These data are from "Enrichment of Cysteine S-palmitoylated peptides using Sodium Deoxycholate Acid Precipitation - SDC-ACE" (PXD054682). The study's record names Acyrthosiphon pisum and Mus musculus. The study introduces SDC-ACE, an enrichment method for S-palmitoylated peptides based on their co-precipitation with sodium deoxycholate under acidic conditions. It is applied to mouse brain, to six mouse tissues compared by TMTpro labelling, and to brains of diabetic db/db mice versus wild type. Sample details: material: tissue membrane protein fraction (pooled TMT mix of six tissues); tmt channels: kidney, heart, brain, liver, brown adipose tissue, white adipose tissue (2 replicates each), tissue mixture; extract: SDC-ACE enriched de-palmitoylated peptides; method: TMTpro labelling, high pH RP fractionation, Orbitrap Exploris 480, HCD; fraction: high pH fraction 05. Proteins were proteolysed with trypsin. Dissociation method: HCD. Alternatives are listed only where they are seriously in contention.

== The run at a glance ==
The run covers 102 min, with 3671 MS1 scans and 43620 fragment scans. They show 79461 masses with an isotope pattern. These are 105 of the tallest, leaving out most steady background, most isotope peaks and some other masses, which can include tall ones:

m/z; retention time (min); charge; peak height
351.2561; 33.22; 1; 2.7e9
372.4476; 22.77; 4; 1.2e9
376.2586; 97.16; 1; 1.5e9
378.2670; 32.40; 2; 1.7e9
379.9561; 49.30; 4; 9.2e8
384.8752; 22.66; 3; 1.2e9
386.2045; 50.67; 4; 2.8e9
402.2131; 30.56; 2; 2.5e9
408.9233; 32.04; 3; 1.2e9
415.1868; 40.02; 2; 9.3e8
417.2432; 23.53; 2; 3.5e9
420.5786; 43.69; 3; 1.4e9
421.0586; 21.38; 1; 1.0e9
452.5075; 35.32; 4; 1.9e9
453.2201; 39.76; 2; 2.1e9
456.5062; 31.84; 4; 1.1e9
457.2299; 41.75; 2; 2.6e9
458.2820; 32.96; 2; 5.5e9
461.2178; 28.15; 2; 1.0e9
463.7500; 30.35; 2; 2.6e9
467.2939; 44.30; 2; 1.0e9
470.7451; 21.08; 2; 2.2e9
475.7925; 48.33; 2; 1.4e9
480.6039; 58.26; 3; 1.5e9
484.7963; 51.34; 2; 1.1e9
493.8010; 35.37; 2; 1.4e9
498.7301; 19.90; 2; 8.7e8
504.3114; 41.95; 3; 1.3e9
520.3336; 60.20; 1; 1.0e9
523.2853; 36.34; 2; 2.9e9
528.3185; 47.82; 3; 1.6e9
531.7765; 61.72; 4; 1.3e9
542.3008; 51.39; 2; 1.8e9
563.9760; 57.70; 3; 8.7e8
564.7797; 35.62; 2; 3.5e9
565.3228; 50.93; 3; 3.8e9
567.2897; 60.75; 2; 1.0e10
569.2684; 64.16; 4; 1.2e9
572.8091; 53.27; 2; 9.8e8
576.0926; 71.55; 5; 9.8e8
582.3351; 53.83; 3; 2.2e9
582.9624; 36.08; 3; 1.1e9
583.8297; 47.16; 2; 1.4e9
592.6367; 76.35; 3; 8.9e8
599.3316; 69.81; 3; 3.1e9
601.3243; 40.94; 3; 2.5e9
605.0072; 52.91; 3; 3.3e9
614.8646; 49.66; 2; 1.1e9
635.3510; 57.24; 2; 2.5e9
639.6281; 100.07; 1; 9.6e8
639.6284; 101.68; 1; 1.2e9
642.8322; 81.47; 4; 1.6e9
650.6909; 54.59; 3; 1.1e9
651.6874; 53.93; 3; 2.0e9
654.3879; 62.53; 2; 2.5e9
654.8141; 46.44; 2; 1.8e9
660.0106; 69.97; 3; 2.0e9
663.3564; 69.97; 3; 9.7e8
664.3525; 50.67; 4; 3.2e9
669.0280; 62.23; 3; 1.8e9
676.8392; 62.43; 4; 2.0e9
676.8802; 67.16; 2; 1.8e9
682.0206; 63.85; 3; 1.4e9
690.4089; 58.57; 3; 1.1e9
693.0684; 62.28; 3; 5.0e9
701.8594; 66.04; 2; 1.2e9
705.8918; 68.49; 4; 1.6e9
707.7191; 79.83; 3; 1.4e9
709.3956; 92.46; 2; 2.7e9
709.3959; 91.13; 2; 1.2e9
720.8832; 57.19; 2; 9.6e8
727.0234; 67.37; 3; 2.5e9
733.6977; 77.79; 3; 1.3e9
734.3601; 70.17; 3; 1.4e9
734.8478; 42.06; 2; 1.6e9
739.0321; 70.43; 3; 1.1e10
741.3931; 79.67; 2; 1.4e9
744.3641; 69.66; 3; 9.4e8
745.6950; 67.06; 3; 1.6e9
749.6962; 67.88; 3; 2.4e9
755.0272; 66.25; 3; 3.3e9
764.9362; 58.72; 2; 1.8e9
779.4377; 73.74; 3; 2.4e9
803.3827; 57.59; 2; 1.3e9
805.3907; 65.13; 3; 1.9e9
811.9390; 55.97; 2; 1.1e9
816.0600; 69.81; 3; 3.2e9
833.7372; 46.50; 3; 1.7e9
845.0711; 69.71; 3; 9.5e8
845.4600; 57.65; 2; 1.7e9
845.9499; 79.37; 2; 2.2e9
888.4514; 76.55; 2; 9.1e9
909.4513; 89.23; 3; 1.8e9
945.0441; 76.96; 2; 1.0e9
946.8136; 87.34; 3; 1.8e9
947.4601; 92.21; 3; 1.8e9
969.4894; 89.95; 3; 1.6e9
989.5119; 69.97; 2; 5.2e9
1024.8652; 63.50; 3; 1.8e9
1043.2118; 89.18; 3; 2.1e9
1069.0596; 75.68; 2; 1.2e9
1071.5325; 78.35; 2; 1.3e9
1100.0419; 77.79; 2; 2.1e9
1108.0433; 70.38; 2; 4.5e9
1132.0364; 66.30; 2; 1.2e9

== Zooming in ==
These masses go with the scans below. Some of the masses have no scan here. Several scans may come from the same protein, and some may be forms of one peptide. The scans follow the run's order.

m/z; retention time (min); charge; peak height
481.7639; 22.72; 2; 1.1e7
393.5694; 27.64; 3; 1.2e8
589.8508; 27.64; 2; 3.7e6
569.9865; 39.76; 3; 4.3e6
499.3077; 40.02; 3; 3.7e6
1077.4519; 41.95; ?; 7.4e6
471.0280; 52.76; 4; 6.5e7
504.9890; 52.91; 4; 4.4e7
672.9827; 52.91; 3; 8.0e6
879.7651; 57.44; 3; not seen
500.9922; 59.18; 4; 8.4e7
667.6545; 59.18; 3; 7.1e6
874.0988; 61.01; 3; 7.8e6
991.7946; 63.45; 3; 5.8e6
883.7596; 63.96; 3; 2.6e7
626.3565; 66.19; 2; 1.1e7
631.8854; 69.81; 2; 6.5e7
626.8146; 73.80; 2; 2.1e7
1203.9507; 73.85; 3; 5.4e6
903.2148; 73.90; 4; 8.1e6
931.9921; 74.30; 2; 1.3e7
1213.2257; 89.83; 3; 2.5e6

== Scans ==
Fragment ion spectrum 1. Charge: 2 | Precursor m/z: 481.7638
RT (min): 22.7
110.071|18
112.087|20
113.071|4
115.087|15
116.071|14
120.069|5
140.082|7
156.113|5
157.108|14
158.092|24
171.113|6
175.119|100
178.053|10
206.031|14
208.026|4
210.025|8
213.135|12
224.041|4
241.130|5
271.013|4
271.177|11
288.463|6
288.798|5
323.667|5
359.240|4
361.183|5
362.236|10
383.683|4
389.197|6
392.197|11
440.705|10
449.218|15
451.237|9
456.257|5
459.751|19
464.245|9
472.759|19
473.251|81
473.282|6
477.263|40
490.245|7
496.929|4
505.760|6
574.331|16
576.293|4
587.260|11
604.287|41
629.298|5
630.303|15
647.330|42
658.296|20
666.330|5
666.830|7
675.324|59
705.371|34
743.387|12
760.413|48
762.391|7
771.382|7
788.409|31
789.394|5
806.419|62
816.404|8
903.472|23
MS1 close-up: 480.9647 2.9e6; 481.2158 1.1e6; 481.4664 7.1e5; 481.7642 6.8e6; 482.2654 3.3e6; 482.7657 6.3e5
Peak identities: y(1) at 175.119 | y(3) at 359.240 | y(4) at 473.282 | y(5) at 574.331 | y(6) at 705.371 | y(7) at 806.419 | b(3) at 389.197 | b(4) at 490.245 | b(5) at 604.287 | b(6) at 675.324 | b(7) at 788.409 | y(1)-18 at 157.108 | y(1)-17 at 158.092 | y(2)-17 at 271.177 | y(4)-17 at 456.257 | y(7)-17 at 789.394 | b(2)-17 at 241.130 | b(5)-17 at 587.260 | b(6)-17 at 658.296 | b(7)-17 at 771.382 | a(5) at 576.293 | a(6) at 647.330 | a(7) at 760.413 | prec-18(2+) at 472.759 | prec-17(2+) at 473.251 | immonium R-17 at 112.087
Best hit: RTMTNALR
Conf.: confident
Not ruled out: none
Source protein: 26S proteasome non-ATPase regulatory subunit 3 (Psmd3, P14685)

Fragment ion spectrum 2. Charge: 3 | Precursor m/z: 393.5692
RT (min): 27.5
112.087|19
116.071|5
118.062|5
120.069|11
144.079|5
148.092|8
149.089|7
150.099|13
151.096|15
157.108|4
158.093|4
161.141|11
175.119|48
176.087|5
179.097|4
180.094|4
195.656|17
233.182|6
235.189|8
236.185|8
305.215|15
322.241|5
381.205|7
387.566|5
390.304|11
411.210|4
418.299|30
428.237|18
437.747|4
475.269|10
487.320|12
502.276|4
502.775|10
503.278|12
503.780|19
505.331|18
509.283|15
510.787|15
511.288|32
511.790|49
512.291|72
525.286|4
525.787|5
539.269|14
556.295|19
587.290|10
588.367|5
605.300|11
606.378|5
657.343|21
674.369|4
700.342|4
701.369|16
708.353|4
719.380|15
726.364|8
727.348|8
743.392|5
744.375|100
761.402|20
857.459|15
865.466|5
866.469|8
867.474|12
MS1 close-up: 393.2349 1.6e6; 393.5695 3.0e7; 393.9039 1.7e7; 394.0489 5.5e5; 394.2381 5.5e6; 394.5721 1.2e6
Peak identities: y(1) at 175.119 | y(5) at 674.369 | y(6) at 761.402 | y(6)(2+) at 381.205 | b(1) at 418.299 | b(2) at 505.331 | b(3) at 606.378 | y(1)-18 at 157.108 | y(1)-17 at 158.093 | y(3)-17 at 428.237 | y(4)-17 at 556.295 | y(5)-17 at 657.343 | y(6)-18 at 743.392 | y(6)-17 at 744.375 | b(2)-18 at 487.320 | b(3)-18 at 588.367 | a(1) at 390.304 | prec-18(3+) at 387.566 | immonium R-17 at 112.087 | tag ion at 305.215
Best hit: [TMTpro]-ISTQNRR
Conf.: confident
Not ruled out: none
Source protein: 26S proteasome non-ATPase regulatory subunit 3 (Psmd3, P14685)

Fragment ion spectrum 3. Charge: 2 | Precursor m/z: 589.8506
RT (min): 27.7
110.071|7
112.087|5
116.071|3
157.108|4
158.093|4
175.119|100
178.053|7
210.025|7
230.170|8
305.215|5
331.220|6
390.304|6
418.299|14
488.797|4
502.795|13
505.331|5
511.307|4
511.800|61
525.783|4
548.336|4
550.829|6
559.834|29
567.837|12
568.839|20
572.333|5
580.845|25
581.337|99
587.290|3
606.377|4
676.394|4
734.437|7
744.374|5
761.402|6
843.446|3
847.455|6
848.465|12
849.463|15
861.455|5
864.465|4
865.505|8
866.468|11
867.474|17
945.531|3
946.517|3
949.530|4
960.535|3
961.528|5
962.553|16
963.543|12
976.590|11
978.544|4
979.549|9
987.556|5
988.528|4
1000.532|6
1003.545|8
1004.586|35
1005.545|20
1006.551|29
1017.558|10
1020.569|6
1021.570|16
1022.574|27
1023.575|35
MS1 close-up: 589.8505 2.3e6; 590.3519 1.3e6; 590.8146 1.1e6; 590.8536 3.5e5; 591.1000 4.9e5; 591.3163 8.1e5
The same neutral mass as scan 2, in a different charge state and at about the same time. The peaks in common include scan 2's b(1), b(2), b(3), y(1) and y(6).
Peak identities: y(1) at 175.119 | y(2) at 331.220 | y(6) at 761.402 | b(1) at 418.299 | b(2) at 505.331 | b(3) at 606.377 | b(4) at 734.437 | b(6) at 1004.586 | b(6)(2+) at 502.795 | y(1)-18 at 157.108 | y(1)-17 at 158.093 | y(6)-17 at 744.374 | b(6)-17 at 987.556 | a(1) at 390.304 | a(6) at 976.590 | prec-18(2+) at 580.845 | prec-17(2+) at 581.337 | immonium R-17 at 112.087 | tag ion at 305.215
Best hit: [TMTpro]-ISTQNRR
Conf.: fairly confident
Not ruled out: none
Source protein: 26S proteasome non-ATPase regulatory subunit 3 (Psmd3, P14685)

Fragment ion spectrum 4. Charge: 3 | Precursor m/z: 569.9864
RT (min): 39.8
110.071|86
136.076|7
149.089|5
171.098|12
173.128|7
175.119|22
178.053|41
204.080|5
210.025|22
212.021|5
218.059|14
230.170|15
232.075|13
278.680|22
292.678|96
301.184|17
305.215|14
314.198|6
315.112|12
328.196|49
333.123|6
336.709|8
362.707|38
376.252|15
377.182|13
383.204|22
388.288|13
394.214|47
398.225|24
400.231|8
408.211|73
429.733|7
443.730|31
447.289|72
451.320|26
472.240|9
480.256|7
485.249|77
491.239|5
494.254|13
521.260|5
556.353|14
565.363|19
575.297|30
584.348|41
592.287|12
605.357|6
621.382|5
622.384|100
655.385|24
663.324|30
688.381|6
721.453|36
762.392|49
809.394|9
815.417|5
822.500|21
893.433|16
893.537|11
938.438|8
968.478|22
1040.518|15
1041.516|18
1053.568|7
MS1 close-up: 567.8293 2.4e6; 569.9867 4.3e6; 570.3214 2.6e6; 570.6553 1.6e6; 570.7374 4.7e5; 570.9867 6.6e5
Peak identities: y(1) at 451.320 | y(2) at 565.363 | y(3) at 622.384 | y(4) at 721.453 | y(5) at 822.500 | y(6) at 893.537 | y(7) at 1053.568 | b(1) at 376.252 | b(2) at 447.289 | b(3) at 584.348 | b(3)(2+) at 292.678 | b(4) at 655.385 | b(4)(2+) at 328.196 | b(5) at 815.417 | b(5)(2+) at 408.211 | b(6)(2+) at 443.730 | b(7)(2+) at 494.254 | y(3)-17 at 605.357 | b(7)-18(2+) at 485.249 | a(3) at 556.353 | int(AC[Carbamidomethyl]-28) at 204.080 | int(AC[Carbamidomethyl]) at 232.075 | int(C[Carbamidomethyl]AT-18) at 315.112 | int(C[Carbamidomethyl]AT) at 333.123 | immonium H at 110.071 | tag ion at 305.215
Best hit: [TMTpro]-AAHAC[Carbamidomethyl]ATVGNK[TMTpro]
Conf.: confident
Not ruled out: none
Source protein: Kelch domain-containing protein 2 (Klhdc2, Q4G5Y1)

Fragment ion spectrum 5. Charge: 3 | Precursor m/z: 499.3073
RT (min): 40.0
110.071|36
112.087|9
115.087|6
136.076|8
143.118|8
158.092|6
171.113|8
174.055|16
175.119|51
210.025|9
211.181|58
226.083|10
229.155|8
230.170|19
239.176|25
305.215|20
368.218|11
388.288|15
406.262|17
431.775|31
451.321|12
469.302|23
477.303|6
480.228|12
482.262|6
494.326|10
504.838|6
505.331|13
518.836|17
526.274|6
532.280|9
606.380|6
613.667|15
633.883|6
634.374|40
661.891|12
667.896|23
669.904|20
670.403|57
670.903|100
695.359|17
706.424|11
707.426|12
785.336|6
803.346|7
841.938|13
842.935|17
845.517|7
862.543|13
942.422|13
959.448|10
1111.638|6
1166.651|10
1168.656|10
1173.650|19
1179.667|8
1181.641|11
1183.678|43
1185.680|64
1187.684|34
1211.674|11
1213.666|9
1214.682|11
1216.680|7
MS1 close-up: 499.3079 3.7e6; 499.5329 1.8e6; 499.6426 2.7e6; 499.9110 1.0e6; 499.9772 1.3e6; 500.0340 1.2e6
Peak identities: y(1) at 175.119 | y(5) at 862.543 | y(5)(2+) at 431.775 | b(1) at 406.262 | b(2) at 505.331 | b(3) at 634.374 | y(1)-17 at 158.092 | y(5)-17 at 845.517 | a(3) at 606.380 | immonium R-17 at 112.087 | tag ion at 305.215
Best hit: [TMTpro]-TVEPTGK[TMTpro]R
Conf.: fairly confident
Not ruled out: none
Source protein: RNA-binding protein Ro60 (RO60, O08848)

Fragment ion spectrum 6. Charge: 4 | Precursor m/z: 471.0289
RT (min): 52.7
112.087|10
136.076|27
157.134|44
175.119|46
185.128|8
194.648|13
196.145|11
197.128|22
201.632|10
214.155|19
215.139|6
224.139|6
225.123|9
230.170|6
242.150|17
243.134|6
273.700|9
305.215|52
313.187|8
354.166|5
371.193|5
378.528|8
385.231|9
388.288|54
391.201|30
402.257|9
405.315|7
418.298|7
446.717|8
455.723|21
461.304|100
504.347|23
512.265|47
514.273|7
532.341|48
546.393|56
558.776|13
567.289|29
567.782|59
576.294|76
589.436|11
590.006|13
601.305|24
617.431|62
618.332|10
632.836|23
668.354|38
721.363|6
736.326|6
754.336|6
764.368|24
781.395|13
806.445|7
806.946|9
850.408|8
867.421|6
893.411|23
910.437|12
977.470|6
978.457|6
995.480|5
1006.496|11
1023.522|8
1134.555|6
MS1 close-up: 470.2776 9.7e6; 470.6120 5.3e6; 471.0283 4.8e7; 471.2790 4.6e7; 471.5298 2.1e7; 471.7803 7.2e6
Peak identities: y(1) at 175.119 | y(3) at 402.257 | y(3)(2+) at 201.632 | y(5) at 618.332 | y(6) at 781.395 | y(6)(2+) at 391.201 | y(7) at 910.437 | y(7)(2+) at 455.723 | y(8) at 1023.522 | y(8)(2+) at 512.265 | y(9)(2+) at 576.294 | y(10)(2+) at 632.836 | y(11)(2+) at 668.354 | y(12)(3+) at 590.006 | b(2) at 546.393 | b(2)(2+) at 273.700 | b(3) at 617.431 | y(3)-17 at 385.231 | y(4)-17 at 514.273 | y(5)-17 at 601.305 | y(6)-17 at 764.368 | y(7)-17 at 893.411 | y(7)-18(2+) at 446.717 | y(8)-17 at 1006.496 | y(9)-17 at 1134.555 | y(9)-18(2+) at 567.289 | y(9)-17(2+) at 567.782 | a(3) at 589.436 | int(AI-28) at 157.134 | int(AI) at 185.128 | int(IQ-28) at 214.155 | int(LE-28) at 215.139 | int(LE-18) at 225.123 | int(IQ) at 242.150 | int(LE) at 243.134 | int(AIQ) at 313.187 | int(QLE) at 371.193 | int(K[TMTpro]A) at 504.347 | immonium R-17 at 112.087 | immonium Y at 136.076 | tag ion at 305.215
Best hit: IK[TMTpro]AIQLEYSEARR
Conf.: confident
Not ruled out: none
Source protein: 26S proteasome non-ATPase regulatory subunit 3 (Psmd3, P14685)

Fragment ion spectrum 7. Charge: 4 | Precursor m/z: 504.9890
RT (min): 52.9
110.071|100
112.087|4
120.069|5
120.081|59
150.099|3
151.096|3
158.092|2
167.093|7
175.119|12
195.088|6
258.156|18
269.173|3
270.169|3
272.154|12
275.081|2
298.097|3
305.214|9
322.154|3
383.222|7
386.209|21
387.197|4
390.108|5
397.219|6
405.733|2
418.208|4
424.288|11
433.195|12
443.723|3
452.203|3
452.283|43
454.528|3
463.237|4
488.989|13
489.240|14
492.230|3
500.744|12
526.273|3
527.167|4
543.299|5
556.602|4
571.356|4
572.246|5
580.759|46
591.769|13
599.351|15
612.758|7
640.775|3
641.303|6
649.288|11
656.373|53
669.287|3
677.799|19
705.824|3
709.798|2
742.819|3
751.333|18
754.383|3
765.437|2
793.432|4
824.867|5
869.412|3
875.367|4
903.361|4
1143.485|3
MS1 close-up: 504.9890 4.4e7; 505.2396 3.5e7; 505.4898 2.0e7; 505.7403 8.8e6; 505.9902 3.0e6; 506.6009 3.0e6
Peak identities: y(1) at 175.119 | y(2) at 322.154 | y(6)(2+) at 418.208 | y(9)(2+) at 612.758 | y(10)(3+) at 454.528 | y(11)(2+) at 709.798 | b(1) at 452.283 | b(2) at 599.351 | b(3) at 656.373 | b(4) at 793.432 | b(4)(2+) at 397.219 | b(7)(2+) at 591.769 | b(9)(2+) at 705.824 | y(1)-17 at 158.092 | y(2)-64 at 258.156 | y(3)-64 at 387.197 | y(4)-64 at 543.299 | y(6)-64(2+) at 386.209 | y(9)-64(2+) at 580.759 | y(11)-64(2+) at 677.799 | a(1) at 424.288 | a(2) at 571.356 | a(4) at 765.437 | prec-64(4+) at 488.989 | int(GH-28) at 167.093 | int(GH) at 195.088 | int(C[Carbamidomethyl]N) at 275.081 | int(HC[Carbamidomethyl]) at 298.097 | int(C[Carbamidomethyl]ND) at 390.108 | int(HC[Carbamidomethyl]ND) at 527.167 | immonium H at 110.071 | immonium R-17 at 112.087 | immonium F at 120.081 | tag ion at 305.214 | prec-64(4+)+i at 489.240
Best hit: [TMTpro]-FFGHC[Carbamidomethyl]NDLDREM[Oxidation]R
Conf.: confident
Not ruled out: none
Source protein: COX assembly mitochondrial protein 2 homolog (Cmc2, Q8K199)

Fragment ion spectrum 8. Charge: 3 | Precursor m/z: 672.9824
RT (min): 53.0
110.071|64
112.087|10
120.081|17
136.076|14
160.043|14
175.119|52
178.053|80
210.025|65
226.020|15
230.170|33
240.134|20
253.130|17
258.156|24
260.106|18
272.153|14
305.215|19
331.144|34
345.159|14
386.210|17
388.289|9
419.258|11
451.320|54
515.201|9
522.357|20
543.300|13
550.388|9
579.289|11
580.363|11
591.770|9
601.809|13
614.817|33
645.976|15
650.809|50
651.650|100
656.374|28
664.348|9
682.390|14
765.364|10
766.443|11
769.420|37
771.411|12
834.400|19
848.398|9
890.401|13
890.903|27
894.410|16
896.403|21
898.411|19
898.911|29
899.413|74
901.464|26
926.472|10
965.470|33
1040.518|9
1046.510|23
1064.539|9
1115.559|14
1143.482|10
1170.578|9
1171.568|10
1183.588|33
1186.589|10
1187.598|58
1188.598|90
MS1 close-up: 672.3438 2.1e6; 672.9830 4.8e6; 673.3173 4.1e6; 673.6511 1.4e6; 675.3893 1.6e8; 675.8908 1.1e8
Same neutral mass as scan 7, at another charge and at about the same time. The peaks in common include scan 7's b(3), b(7)(2+) and y(1).
Peak identities: y(1) at 175.119 | b(3) at 656.374 | b(7)(2+) at 591.770 | b(11)(2+) at 848.398 | y(2)-64 at 258.156 | y(4)-64 at 543.300 | y(6)-64 at 771.411 | prec-64(3+) at 651.650 | immonium H at 110.071 | immonium R-17 at 112.087 | immonium F at 120.081 | tag ion at 305.215
Best hit: [TMTpro]-FFGHC[Carbamidomethyl]NDLDREM[Oxidation]R
Conf.: fairly confident
Not ruled out: none
Source protein: COX assembly mitochondrial protein 2 homolog (Cmc2, Q8K199)

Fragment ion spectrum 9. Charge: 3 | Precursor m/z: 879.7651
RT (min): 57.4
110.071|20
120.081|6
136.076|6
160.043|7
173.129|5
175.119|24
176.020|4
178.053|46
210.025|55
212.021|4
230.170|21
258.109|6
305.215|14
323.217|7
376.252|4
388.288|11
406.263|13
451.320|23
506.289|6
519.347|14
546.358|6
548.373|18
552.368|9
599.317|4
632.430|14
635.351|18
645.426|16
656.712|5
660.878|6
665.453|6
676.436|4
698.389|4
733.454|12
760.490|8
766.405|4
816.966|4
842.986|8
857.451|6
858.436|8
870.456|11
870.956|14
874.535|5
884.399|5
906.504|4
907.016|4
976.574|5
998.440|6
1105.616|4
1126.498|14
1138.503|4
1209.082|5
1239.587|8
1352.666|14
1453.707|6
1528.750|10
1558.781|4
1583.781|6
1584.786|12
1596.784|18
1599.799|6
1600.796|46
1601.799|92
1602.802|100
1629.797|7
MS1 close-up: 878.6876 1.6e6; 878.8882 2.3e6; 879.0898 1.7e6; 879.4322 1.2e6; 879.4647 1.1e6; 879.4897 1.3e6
Peak identities: y(1) at 451.320 | y(2) at 552.368 | y(3) at 665.453 | b(2) at 506.289 | b(4) at 766.405 | immonium H at 110.071 | immonium Y at 136.076 | tag ion at 305.215
Best hit: [TMTpro]-SNPYC[Carbamidomethyl]EVTM[Oxidation]GSQC[Carbamidomethyl]HITK[TMTpro] isolated at M+1
Conf.: tentative
Not ruled out: none
Source protein: Intersectin-1 (Itsn1, Q9Z0R4), if the peptide is right

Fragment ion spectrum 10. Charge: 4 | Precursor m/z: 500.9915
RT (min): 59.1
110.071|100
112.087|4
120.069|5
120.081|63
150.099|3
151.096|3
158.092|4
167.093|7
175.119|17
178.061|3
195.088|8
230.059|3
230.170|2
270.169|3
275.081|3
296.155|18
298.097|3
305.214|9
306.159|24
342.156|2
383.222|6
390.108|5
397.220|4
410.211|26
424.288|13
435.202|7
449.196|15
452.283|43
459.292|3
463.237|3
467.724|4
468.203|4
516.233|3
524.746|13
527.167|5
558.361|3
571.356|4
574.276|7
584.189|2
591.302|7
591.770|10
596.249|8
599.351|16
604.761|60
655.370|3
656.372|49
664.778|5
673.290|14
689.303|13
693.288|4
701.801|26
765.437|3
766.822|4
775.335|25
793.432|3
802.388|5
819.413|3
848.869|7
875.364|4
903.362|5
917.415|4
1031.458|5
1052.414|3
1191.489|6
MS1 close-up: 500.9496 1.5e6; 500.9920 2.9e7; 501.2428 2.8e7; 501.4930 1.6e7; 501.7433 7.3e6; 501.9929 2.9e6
Against scan 8, the neutral mass is about 15.99 Da lighter. The peaks in common include scan 8's b(3), b(7)(2+) and y(1).
Peak identities: y(1) at 175.119 | y(2) at 306.159 | y(3) at 435.202 | y(4) at 591.302 | y(4)(2+) at 296.155 | y(6) at 819.413 | y(6)(2+) at 410.211 | y(7)(2+) at 467.724 | y(8)(2+) at 524.746 | y(9)(2+) at 604.761 | y(10)(2+) at 673.290 | y(10)(3+) at 449.196 | y(11)(2+) at 701.801 | y(11)(3+) at 468.203 | y(12)(2+) at 775.335 | b(1) at 452.283 | b(2) at 599.351 | b(3) at 656.372 | b(4) at 793.432 | b(4)(2+) at 397.220 | b(7)(2+) at 591.770 | y(1)-17 at 158.092 | y(4)-17 at 574.276 | y(5)-17 at 689.303 | y(6)-17 at 802.388 | y(7)-17 at 917.415 | y(8)-17 at 1031.458 | y(8)-17(2+) at 516.233 | y(9)-17 at 1191.489 | y(9)-17(2+) at 596.249 | y(10)-17(2+) at 664.778 | y(11)-17(2+) at 693.288 | y(12)-17(2+) at 766.822 | a(1) at 424.288 | a(2) at 571.356 | a(4) at 765.437 | int(GH-28) at 167.093 | int(GH) at 195.088 | int(C[Carbamidomethyl]N) at 275.081 | int(HC[Carbamidomethyl]) at 298.097 | int(FGH) at 342.156 | int(C[Carbamidomethyl]ND) at 390.108 | int(HC[Carbamidomethyl]ND) at 527.167 | immonium H at 110.071 | immonium R-17 at 112.087 | immonium F at 120.081 | tag ion at 305.214
Best hit: [TMTpro]-FFGHC[Carbamidomethyl]NDLDREMR
Conf.: confident
Not ruled out: none
Source protein: COX assembly mitochondrial protein 2 homolog (Cmc2, Q8K199)

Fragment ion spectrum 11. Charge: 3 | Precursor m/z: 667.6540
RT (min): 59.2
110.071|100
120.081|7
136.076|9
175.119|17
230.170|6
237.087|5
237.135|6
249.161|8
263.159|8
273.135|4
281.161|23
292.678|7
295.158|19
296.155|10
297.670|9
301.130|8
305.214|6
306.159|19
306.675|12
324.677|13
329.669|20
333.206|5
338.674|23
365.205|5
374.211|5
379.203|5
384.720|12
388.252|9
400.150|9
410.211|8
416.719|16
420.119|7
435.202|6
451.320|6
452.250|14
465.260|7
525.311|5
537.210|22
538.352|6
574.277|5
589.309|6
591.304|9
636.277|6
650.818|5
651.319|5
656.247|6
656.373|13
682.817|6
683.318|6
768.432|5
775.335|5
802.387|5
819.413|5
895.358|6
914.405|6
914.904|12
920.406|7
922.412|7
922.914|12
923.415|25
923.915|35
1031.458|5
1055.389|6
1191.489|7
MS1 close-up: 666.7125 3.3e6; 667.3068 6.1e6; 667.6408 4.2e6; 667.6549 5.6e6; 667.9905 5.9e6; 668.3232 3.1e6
The same neutral mass as scan 10, at another charge and at about the same time. Shared peaks include scan 10's y(1), y(2), y(3), y(4), y(4)(2+), y(6), y(6)(2+) and y(12)(2+).
Peak identities: y(1) at 175.119 | y(2) at 306.159 | y(3) at 435.202 | y(4) at 591.304 | y(4)(2+) at 296.155 | y(6) at 819.413 | y(6)(2+) at 410.211 | y(12)(2+) at 775.335 | b(3) at 656.373 | y(4)-17 at 574.277 | y(6)-17 at 802.387 | y(8)-17 at 1031.458 | y(9)-17 at 1191.489 | immonium H at 110.071 | immonium F at 120.081 | tag ion at 305.214
Best hit: [TMTpro]-FFGHC[Carbamidomethyl]NDLDREMR
Conf.: confident
Not ruled out: none
Source protein: COX assembly mitochondrial protein 2 homolog (Cmc2, Q8K199)

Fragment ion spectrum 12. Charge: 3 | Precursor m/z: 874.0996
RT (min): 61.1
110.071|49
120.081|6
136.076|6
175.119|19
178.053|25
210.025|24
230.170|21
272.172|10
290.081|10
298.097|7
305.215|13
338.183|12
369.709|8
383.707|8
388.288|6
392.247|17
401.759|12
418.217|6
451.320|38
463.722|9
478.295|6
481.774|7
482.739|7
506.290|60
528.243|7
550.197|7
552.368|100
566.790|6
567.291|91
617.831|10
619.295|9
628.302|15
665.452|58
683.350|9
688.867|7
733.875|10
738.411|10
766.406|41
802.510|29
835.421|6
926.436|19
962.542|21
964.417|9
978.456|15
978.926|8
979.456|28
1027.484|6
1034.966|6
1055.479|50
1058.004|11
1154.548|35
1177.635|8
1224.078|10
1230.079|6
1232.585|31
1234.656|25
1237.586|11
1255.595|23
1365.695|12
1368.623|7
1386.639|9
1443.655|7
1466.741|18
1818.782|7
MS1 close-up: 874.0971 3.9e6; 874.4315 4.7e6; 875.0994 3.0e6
Peak identities: y(1) at 451.320 | y(2) at 552.368 | y(3) at 665.452 | y(4) at 802.510 | y(4)(2+) at 401.759 | y(5) at 962.542 | y(5)(2+) at 481.774 | y(7) at 1177.635 | y(8) at 1234.656 | y(8)(2+) at 617.831 | y(9) at 1365.695 | y(9)(2+) at 683.350 | y(10) at 1466.741 | y(10)(2+) at 733.875 | y(15)(2+) at 1058.004 | b(1) at 392.247 | b(2) at 506.290 | b(4) at 766.406 | b(5) at 926.436 | b(6) at 1055.479 | b(7) at 1154.548 | b(8) at 1255.595 | b(9) at 1386.639 | b(10) at 1443.655 | b(13) at 1818.782 | b(15)(2+) at 1034.966 | b(8)-18 at 1237.586 | b(9)-18 at 1368.623 | a(2) at 478.295 | a(4) at 738.411 | a(6) at 1027.484 | int(C[Carbamidomethyl]E) at 290.081 | int(C[Carbamidomethyl]H) at 298.097 | int(PYC[Carbamidomethyl]E) at 550.197 | immonium H at 110.071 | immonium Y at 136.076 | tag ion at 305.215
Best hit: [TMTpro]-SNPYC[Carbamidomethyl]EVTMGSQC[Carbamidomethyl]HITK[TMTpro]
Conf.: confident
Not ruled out: none
Source protein: Intersectin-1 (Itsn1, Q9Z0R4)

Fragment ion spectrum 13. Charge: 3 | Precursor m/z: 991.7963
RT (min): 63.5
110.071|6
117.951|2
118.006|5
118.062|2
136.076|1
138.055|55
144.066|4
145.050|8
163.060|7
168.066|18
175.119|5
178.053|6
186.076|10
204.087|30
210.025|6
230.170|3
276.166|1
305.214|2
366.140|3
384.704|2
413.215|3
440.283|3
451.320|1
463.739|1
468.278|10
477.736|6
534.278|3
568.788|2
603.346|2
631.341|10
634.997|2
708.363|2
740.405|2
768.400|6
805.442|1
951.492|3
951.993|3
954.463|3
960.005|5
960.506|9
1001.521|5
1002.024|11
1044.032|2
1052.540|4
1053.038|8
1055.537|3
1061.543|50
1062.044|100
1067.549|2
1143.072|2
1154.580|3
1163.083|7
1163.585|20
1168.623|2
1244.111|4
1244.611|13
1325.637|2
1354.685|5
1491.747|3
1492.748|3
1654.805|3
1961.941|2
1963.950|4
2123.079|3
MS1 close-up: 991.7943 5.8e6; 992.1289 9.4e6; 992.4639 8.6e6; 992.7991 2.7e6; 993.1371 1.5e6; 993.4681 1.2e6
Peak identities: y(1) at 175.119 | y(2) at 276.166 | b(1) at 468.278 | b(2) at 631.341 | b(3) at 768.400 | b(3)(2+) at 384.704 | b(4)(2+) at 413.215 | b(5) at 954.463 | b(5)(2+) at 477.736 | b(6) at 1067.549 | b(6)(2+) at 534.278 | b(7) at 1154.580 | b(7)-18(2+) at 568.788 | a(1) at 440.283 | a(2) at 603.346 | a(3) at 740.405 | HexNAc fragment at 138.055 | HexNAc fragment at 144.066 | HexNAc-2H2O at 168.066 | HexNAc-H2O at 186.076 | HexNAc at 204.087 | HexHexNAc at 366.140 | Y0(2+) at 960.005 | Y1(2+) at 1061.543 | Y2(2+) at 1163.083 | Y3(2+) at 1244.111 | immonium H at 110.071 | immonium Y at 136.076 | tag ion at 305.214 | Y0(2+)+i at 960.506 | Y1(2+)+i at 1062.044
Best hit: [TMTpro]-YYHGELSYLN[Glycan:HexNAc2Hex4]VTR
Conf.: fairly confident
Not ruled out: none
Source protein: Cathepsin D (Ctsd, P18242)

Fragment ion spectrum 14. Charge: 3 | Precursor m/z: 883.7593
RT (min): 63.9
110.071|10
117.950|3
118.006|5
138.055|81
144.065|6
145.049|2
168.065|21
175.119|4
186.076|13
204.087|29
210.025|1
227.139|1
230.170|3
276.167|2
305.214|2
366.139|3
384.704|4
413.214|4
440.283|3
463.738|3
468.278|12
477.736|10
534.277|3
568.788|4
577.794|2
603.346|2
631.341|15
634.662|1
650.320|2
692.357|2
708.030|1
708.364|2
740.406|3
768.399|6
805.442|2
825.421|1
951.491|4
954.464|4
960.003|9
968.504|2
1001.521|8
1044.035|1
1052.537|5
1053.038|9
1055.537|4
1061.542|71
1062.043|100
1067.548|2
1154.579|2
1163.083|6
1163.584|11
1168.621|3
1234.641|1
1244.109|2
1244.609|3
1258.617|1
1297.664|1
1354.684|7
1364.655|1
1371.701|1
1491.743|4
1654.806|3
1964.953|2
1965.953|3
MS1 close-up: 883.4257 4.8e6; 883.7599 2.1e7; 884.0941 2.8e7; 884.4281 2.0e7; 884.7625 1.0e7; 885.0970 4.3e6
Peak identities: y(1) at 175.119 | y(2) at 276.167 | b(1) at 468.278 | b(2) at 631.341 | b(3) at 768.399 | b(3)(2+) at 384.704 | b(4) at 825.421 | b(4)(2+) at 413.214 | b(5) at 954.464 | b(5)(2+) at 477.736 | b(6) at 1067.548 | b(6)(2+) at 534.277 | b(7) at 1154.579 | b(7)(2+) at 577.794 | b(7)-18(2+) at 568.788 | b(8)-18(2+) at 650.320 | a(1) at 440.283 | a(2) at 603.346 | a(3) at 740.406 | HexNAc fragment at 138.055 | HexNAc fragment at 144.065 | HexNAc-2H2O at 168.065 | HexNAc-H2O at 186.076 | HexNAc at 204.087 | HexHexNAc at 366.139 | Y1(3+) at 708.030 | Y0(2+) at 960.003 | Y1(2+) at 1061.542 | Y2(2+) at 1163.083 | Y3(2+) at 1244.109 | immonium H at 110.071 | tag ion at 305.214 | Y1(3+)+i at 708.364 | Y1(2+)+i at 1062.043 | Y2(2+)+i at 1163.584 | Y3(2+)+i at 1244.609
Best hit: [TMTpro]-YYHGELSYLN[Glycan:HexNAc2Hex2]VTR
Conf.: fairly confident
Not ruled out: none
Source protein: Cathepsin D (Ctsd, P18242)

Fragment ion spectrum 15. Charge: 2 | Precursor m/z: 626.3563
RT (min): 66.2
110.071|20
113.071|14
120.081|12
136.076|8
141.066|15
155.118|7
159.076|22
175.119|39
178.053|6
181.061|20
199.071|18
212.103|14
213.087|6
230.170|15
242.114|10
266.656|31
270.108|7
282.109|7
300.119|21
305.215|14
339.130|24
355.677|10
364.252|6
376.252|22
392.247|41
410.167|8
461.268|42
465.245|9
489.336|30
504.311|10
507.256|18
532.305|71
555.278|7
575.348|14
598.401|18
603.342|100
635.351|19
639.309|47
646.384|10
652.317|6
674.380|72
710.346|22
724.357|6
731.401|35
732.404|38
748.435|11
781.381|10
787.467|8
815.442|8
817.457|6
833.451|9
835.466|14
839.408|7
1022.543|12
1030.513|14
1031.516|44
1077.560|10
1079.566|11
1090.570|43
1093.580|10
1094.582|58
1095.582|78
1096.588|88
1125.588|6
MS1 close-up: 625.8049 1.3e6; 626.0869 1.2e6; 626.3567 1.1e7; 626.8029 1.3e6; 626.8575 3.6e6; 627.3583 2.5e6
Peak identities: y(1) at 175.119 | y(6) at 674.380 | y(7) at 787.467 | b(1) at 465.245 | b(3) at 635.351 | b(4) at 748.435 | b(5) at 835.466 | b(5)-18 at 817.457 | tag ion at 305.215
Best hit: [TMTpro]-C[Carbamidomethyl]LGISLER
Conf.: fairly confident
Not ruled out: none
Source protein: N-acetylgalactosamine kinase (Galk2, Q68FH4)

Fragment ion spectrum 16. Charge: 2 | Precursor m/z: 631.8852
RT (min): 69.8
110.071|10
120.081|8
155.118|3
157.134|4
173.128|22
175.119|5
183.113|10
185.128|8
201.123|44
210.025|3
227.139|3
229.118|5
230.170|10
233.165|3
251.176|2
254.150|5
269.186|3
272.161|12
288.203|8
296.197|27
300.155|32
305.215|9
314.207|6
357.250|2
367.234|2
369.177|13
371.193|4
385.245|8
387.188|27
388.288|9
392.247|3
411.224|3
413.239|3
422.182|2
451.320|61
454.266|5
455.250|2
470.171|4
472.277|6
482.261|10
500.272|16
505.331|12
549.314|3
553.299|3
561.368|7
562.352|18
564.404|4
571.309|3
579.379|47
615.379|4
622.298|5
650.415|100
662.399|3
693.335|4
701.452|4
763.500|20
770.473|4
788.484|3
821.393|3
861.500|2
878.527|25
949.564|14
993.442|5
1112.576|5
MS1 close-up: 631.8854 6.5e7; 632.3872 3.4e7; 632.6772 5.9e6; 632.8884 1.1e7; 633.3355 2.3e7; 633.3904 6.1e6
Peak identities: y(1) at 451.320 | y(2) at 579.379 | y(3) at 650.415 | y(4) at 763.500 | y(5) at 878.527 | y(6) at 949.564 | b(2) at 201.123 | b(3) at 314.207 | b(4) at 385.245 | b(5) at 500.272 | y(2)-18 at 561.368 | y(2)-17 at 562.352 | y(5)-17 at 861.500 | b(2)-18 at 183.113 | b(3)-18 at 296.197 | b(4)-18 at 367.234 | b(5)-18 at 482.261 | a(2) at 173.128 | a(4) at 357.250 | a(5) at 472.277 | int(LA-28) at 157.134 | int(LA) at 185.128 | int(DI) at 229.118 | int(SLA-18) at 254.150 | int(SLA) at 272.161 | int(LAD) at 300.155 | int(ADIA) at 371.193 | int(SLAD) at 387.188 | int(LADI) at 413.239 | tag ion at 305.215
Best hit: ISLADIAQK[TMTpro]
Conf.: confident
Not ruled out: none
Source protein: 26S proteasome non-ATPase regulatory subunit 3 (Psmd3, P14685)

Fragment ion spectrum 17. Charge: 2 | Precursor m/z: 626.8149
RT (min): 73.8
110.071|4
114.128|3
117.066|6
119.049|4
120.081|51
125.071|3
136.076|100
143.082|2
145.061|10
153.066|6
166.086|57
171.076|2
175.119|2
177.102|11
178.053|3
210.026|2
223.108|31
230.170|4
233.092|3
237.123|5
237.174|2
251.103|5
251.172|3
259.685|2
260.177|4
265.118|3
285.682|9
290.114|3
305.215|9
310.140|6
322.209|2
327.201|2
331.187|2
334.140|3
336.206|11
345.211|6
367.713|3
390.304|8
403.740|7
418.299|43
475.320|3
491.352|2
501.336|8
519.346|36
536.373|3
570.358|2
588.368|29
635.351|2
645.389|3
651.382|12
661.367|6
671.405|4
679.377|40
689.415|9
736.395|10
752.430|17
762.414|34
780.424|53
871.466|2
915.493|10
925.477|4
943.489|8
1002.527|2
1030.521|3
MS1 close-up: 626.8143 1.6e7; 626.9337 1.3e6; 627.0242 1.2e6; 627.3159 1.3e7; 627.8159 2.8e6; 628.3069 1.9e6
Peak identities: y(1) at 166.086 | y(2) at 223.108 | y(3) at 310.140 | b(1) at 418.299 | b(2) at 519.346 | b(3) at 679.377 | b(4) at 780.424 | b(5) at 943.489 | b(6) at 1030.521 | b(2)-18 at 501.336 | b(3)-18 at 661.367 | b(4)-18 at 762.414 | b(5)-18 at 925.477 | a(1) at 390.304 | a(2) at 491.352 | a(3) at 651.382 | a(4) at 752.430 | a(5) at 915.493 | a(6) at 1002.527 | int(SG-28) at 117.066 | int(SG) at 145.061 | int(YS-18) at 233.092 | int(TY-28) at 237.123 | int(YS) at 251.103 | int(TY) at 265.118 | immonium F at 120.081 | immonium Y at 136.076 | tag ion at 305.215
Best hit: [TMTpro]-LTC[Carbamidomethyl]TYSGF
Conf.: confident
Not ruled out: none
Source protein: Junctional adhesion molecule A (F11r, O88792)

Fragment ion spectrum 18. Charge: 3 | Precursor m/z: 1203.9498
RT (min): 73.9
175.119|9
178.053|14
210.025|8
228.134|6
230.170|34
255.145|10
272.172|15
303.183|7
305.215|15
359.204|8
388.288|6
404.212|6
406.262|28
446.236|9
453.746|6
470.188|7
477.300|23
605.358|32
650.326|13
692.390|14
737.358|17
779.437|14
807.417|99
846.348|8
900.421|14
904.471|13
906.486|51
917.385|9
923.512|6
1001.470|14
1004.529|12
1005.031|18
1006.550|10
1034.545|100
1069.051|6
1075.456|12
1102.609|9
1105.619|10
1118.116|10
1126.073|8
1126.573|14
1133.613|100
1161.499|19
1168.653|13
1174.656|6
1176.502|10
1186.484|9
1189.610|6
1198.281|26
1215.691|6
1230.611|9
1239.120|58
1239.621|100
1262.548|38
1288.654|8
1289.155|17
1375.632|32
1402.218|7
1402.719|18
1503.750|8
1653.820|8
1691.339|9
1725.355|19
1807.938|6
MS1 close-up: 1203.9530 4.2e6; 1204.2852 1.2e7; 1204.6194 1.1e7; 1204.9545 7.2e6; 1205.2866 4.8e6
Peak identities: y(1) at 175.119 | y(2) at 272.172 | y(3) at 359.204 | y(4) at 446.236 | y(6) at 650.326 | y(7) at 737.358 | y(8) at 900.421 | y(9) at 1001.470 | y(10) at 1161.499 | y(11) at 1262.548 | y(12) at 1375.632 | y(13) at 1807.938 | y(13)(2+) at 904.471 | y(15)(2+) at 1004.529 | y(16)(2+) at 1069.051 | y(17)(2+) at 1126.073 | y(19)(2+) at 1239.120 | y(20)(2+) at 1288.654 | y(22)(2+) at 1402.218 | b(1) at 406.262 | b(2) at 477.300 | b(3) at 605.358 | b(4) at 692.390 | b(5) at 807.417 | b(6) at 906.486 | b(7) at 1034.545 | b(8) at 1133.613 | b(15)(2+) at 1118.116 | b(16)(2+) at 1174.656 | y(2)-17 at 255.145 | y(19)-17(2+) at 1230.611 | a(7) at 1006.550 | a(8) at 1105.619 | prec-17(3+) at 1198.281 | int(VQ) at 228.134 | int(PENE) at 470.188 | tag ion at 305.215 | y(15)(2+)+i at 1005.031 | y(17)(2+)+i at 1126.573 | y(19)(2+)+i at 1239.621 | y(20)(2+)+i at 1289.155 | y(22)(2+)+i at 1402.719
Best hit: [TMTpro]-TAQSDVQVPENESIK[TMTpro]LTC[Carbamidomethyl]TYSGFSSPR
Conf.: confident
Not ruled out: none
Source protein: Junctional adhesion molecule A (F11r, O88792)

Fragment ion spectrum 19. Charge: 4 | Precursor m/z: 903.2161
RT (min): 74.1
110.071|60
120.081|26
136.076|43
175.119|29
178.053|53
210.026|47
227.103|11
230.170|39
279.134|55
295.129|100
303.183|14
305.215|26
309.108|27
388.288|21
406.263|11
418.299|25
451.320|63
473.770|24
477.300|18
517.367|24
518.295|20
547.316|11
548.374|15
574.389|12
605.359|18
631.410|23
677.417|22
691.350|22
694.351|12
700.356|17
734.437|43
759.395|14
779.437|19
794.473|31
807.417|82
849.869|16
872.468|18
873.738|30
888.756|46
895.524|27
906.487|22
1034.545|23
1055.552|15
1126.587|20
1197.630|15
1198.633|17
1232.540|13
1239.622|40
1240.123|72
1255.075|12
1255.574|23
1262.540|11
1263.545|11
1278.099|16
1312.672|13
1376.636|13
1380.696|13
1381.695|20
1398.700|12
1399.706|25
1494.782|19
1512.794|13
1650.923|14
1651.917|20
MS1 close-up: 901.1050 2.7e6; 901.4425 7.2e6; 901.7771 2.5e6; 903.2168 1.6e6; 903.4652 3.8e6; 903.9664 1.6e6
The same neutral mass as scan 18, at another charge and at about the same time. The peaks in common include scan 18's b(1), b(2), b(3), b(5), b(6), b(7), y(1) and y(11).
Peak identities: y(1) at 175.119 | y(11) at 1262.540 | b(1) at 406.263 | b(2) at 477.300 | b(3) at 605.359 | b(5) at 807.417 | b(6) at 906.487 | b(7) at 1034.545 | immonium F at 120.081 | immonium Y at 136.076 | tag ion at 305.215 | y(11)+i at 1263.545
Best hit: [TMTpro]-TAQSDVQVPENESIK[TMTpro]LTC[Carbamidomethyl]TYSGFSSPR
Conf.: fairly confident
Not ruled out: none
Source protein: Junctional adhesion molecule A (F11r, O88792)

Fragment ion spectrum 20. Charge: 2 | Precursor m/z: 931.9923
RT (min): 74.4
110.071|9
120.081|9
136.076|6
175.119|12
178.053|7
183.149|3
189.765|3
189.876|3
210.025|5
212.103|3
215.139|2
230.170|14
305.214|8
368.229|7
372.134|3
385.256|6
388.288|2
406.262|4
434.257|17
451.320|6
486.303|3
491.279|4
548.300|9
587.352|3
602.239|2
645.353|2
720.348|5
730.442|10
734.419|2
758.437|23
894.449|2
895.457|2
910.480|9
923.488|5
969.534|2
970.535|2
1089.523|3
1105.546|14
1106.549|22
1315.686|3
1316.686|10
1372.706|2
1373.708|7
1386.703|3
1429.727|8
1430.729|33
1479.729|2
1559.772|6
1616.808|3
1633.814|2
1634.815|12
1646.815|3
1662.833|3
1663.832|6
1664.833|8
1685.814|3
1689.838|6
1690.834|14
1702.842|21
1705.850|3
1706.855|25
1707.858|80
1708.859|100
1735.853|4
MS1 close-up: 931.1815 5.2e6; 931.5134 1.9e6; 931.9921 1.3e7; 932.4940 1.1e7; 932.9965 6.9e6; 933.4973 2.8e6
Peak identities: y(1) at 175.119 | y(3) at 385.256 | y(4) at 486.303 | y(5) at 587.352 | y(6) at 734.419 | y(7) at 894.449 | y(9) at 1105.546 | y(11) at 1315.686 | y(12) at 1372.706 | y(13) at 1429.727 | b(1) at 434.257 | b(2) at 491.279 | b(3) at 548.300 | b(4) at 645.353 | b(5) at 758.437 | b(7) at 969.534 | y(3)-17 at 368.229 | a(1) at 406.262 | a(5) at 730.442 | int(GGP) at 212.103 | int(PNC[Carbamidomethyl]) at 372.134 | immonium F at 120.081 | tag ion at 305.214 | b(7)+i at 970.535
Best hit: [TMTpro]-EGGPLPNC[Carbamidomethyl]FTTPLR
Conf.: confident
Not ruled out: none
Source protein: A-kinase anchor protein 10, mitochondrial (Akap10, O88845)

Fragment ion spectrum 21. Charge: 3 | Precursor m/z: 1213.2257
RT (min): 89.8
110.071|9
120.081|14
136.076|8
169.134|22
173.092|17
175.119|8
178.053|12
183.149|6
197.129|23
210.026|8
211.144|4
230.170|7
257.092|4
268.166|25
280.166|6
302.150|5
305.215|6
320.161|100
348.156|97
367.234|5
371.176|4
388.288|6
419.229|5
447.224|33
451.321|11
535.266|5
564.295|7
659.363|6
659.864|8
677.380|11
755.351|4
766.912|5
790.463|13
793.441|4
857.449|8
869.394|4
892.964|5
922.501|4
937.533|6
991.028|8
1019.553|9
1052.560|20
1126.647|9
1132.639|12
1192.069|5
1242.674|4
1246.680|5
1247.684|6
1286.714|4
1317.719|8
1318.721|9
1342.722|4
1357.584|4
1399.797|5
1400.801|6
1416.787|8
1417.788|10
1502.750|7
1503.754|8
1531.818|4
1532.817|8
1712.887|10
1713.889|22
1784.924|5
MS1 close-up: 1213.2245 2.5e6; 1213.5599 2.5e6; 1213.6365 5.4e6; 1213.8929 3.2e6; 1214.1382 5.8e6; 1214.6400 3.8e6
Peak identities: y(1) at 175.119 | y(5) at 535.266 | y(7) at 755.351 | y(8) at 869.394 | b(3) at 564.295 | b(4) at 677.380 | b(5) at 790.463 | b(6) at 937.533 | b(7) at 1052.560 | b(4)-18 at 659.363 | immonium F at 120.081 | immonium Y at 136.076 | tag ion at 305.215
Best hit: [TMTpro]-SGDLIFDPVTAFDSGEYYC[Carbamidomethyl]QAQNGYGTAMR
Conf.: fairly confident
Not ruled out: none
Source protein: Junctional adhesion molecule A (F11r, O88792)

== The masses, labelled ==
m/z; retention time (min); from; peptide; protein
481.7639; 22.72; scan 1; RTMTNALR; Psmd3
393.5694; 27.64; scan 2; [TMTpro]-ISTQNRR; Psmd3
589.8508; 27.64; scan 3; [TMTpro]-ISTQNRR; Psmd3
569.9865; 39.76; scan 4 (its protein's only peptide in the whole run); [TMTpro]-AAHAC[Carbamidomethyl]ATVGNK[TMTpro]; Klhdc2 (rests on one peptide)
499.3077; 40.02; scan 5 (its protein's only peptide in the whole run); [TMTpro]-TVEPTGK[TMTpro]R; RO60 (rests on one peptide)
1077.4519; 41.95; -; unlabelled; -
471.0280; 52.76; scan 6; IK[TMTpro]AIQLEYSEARR; Psmd3
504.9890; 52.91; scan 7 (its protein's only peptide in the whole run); [TMTpro]-FFGHC[Carbamidomethyl]NDLDREM[Oxidation]R; Cmc2 (rests on one peptide)
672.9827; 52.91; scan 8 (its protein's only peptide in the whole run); [TMTpro]-FFGHC[Carbamidomethyl]NDLDREM[Oxidation]R; Cmc2 (rests on one peptide)
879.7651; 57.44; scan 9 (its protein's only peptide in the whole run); [TMTpro]-SNPYC[Carbamidomethyl]EVTM[Oxidation]GSQC[Carbamidomethyl]HITK[TMTpro] isolated at M+1 (uncertain); Itsn1, if the peptide is right (rests on one peptide)
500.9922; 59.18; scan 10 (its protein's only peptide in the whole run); [TMTpro]-FFGHC[Carbamidomethyl]NDLDREMR; Cmc2 (rests on one peptide)
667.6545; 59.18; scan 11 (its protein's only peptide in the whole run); [TMTpro]-FFGHC[Carbamidomethyl]NDLDREMR; Cmc2 (rests on one peptide)
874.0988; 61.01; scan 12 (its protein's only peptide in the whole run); [TMTpro]-SNPYC[Carbamidomethyl]EVTMGSQC[Carbamidomethyl]HITK[TMTpro]; Itsn1 (rests on one peptide)
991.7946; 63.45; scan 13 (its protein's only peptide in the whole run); [TMTpro]-YYHGELSYLN[Glycan:HexNAc2Hex4]VTR; Ctsd (rests on one peptide)
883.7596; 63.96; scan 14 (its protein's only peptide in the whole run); [TMTpro]-YYHGELSYLN[Glycan:HexNAc2Hex2]VTR; Ctsd (rests on one peptide)
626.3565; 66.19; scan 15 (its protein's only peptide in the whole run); [TMTpro]-C[Carbamidomethyl]LGISLER; Galk2 (rests on one peptide)
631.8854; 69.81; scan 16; ISLADIAQK[TMTpro]; Psmd3
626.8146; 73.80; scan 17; [TMTpro]-LTC[Carbamidomethyl]TYSGF; F11r
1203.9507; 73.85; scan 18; [TMTpro]-TAQSDVQVPENESIK[TMTpro]LTC[Carbamidomethyl]TYSGFSSPR; F11r
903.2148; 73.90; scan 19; [TMTpro]-TAQSDVQVPENESIK[TMTpro]LTC[Carbamidomethyl]TYSGFSSPR; F11r
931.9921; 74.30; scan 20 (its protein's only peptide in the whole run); [TMTpro]-EGGPLPNC[Carbamidomethyl]FTTPLR; Akap10 (rests on one peptide)
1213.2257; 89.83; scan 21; [TMTpro]-SGDLIFDPVTAFDSGEYYC[Carbamidomethyl]QAQNGYGTAMR; F11r

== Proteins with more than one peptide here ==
- Scans 1, 2, 3, 6 and 16: 4 peptides of 26S proteasome non-ATPase regulatory subunit 3 (Psmd3, P14685). These scans cover residues 191-197, 291-310 and 413-421 of its 530 residues.
- Scans 17, 18, 19 and 21: 3 peptides of Junctional adhesion molecule A (F11r, O88792). These scans cover residues 32-58 and 194-223 of its 300 residues.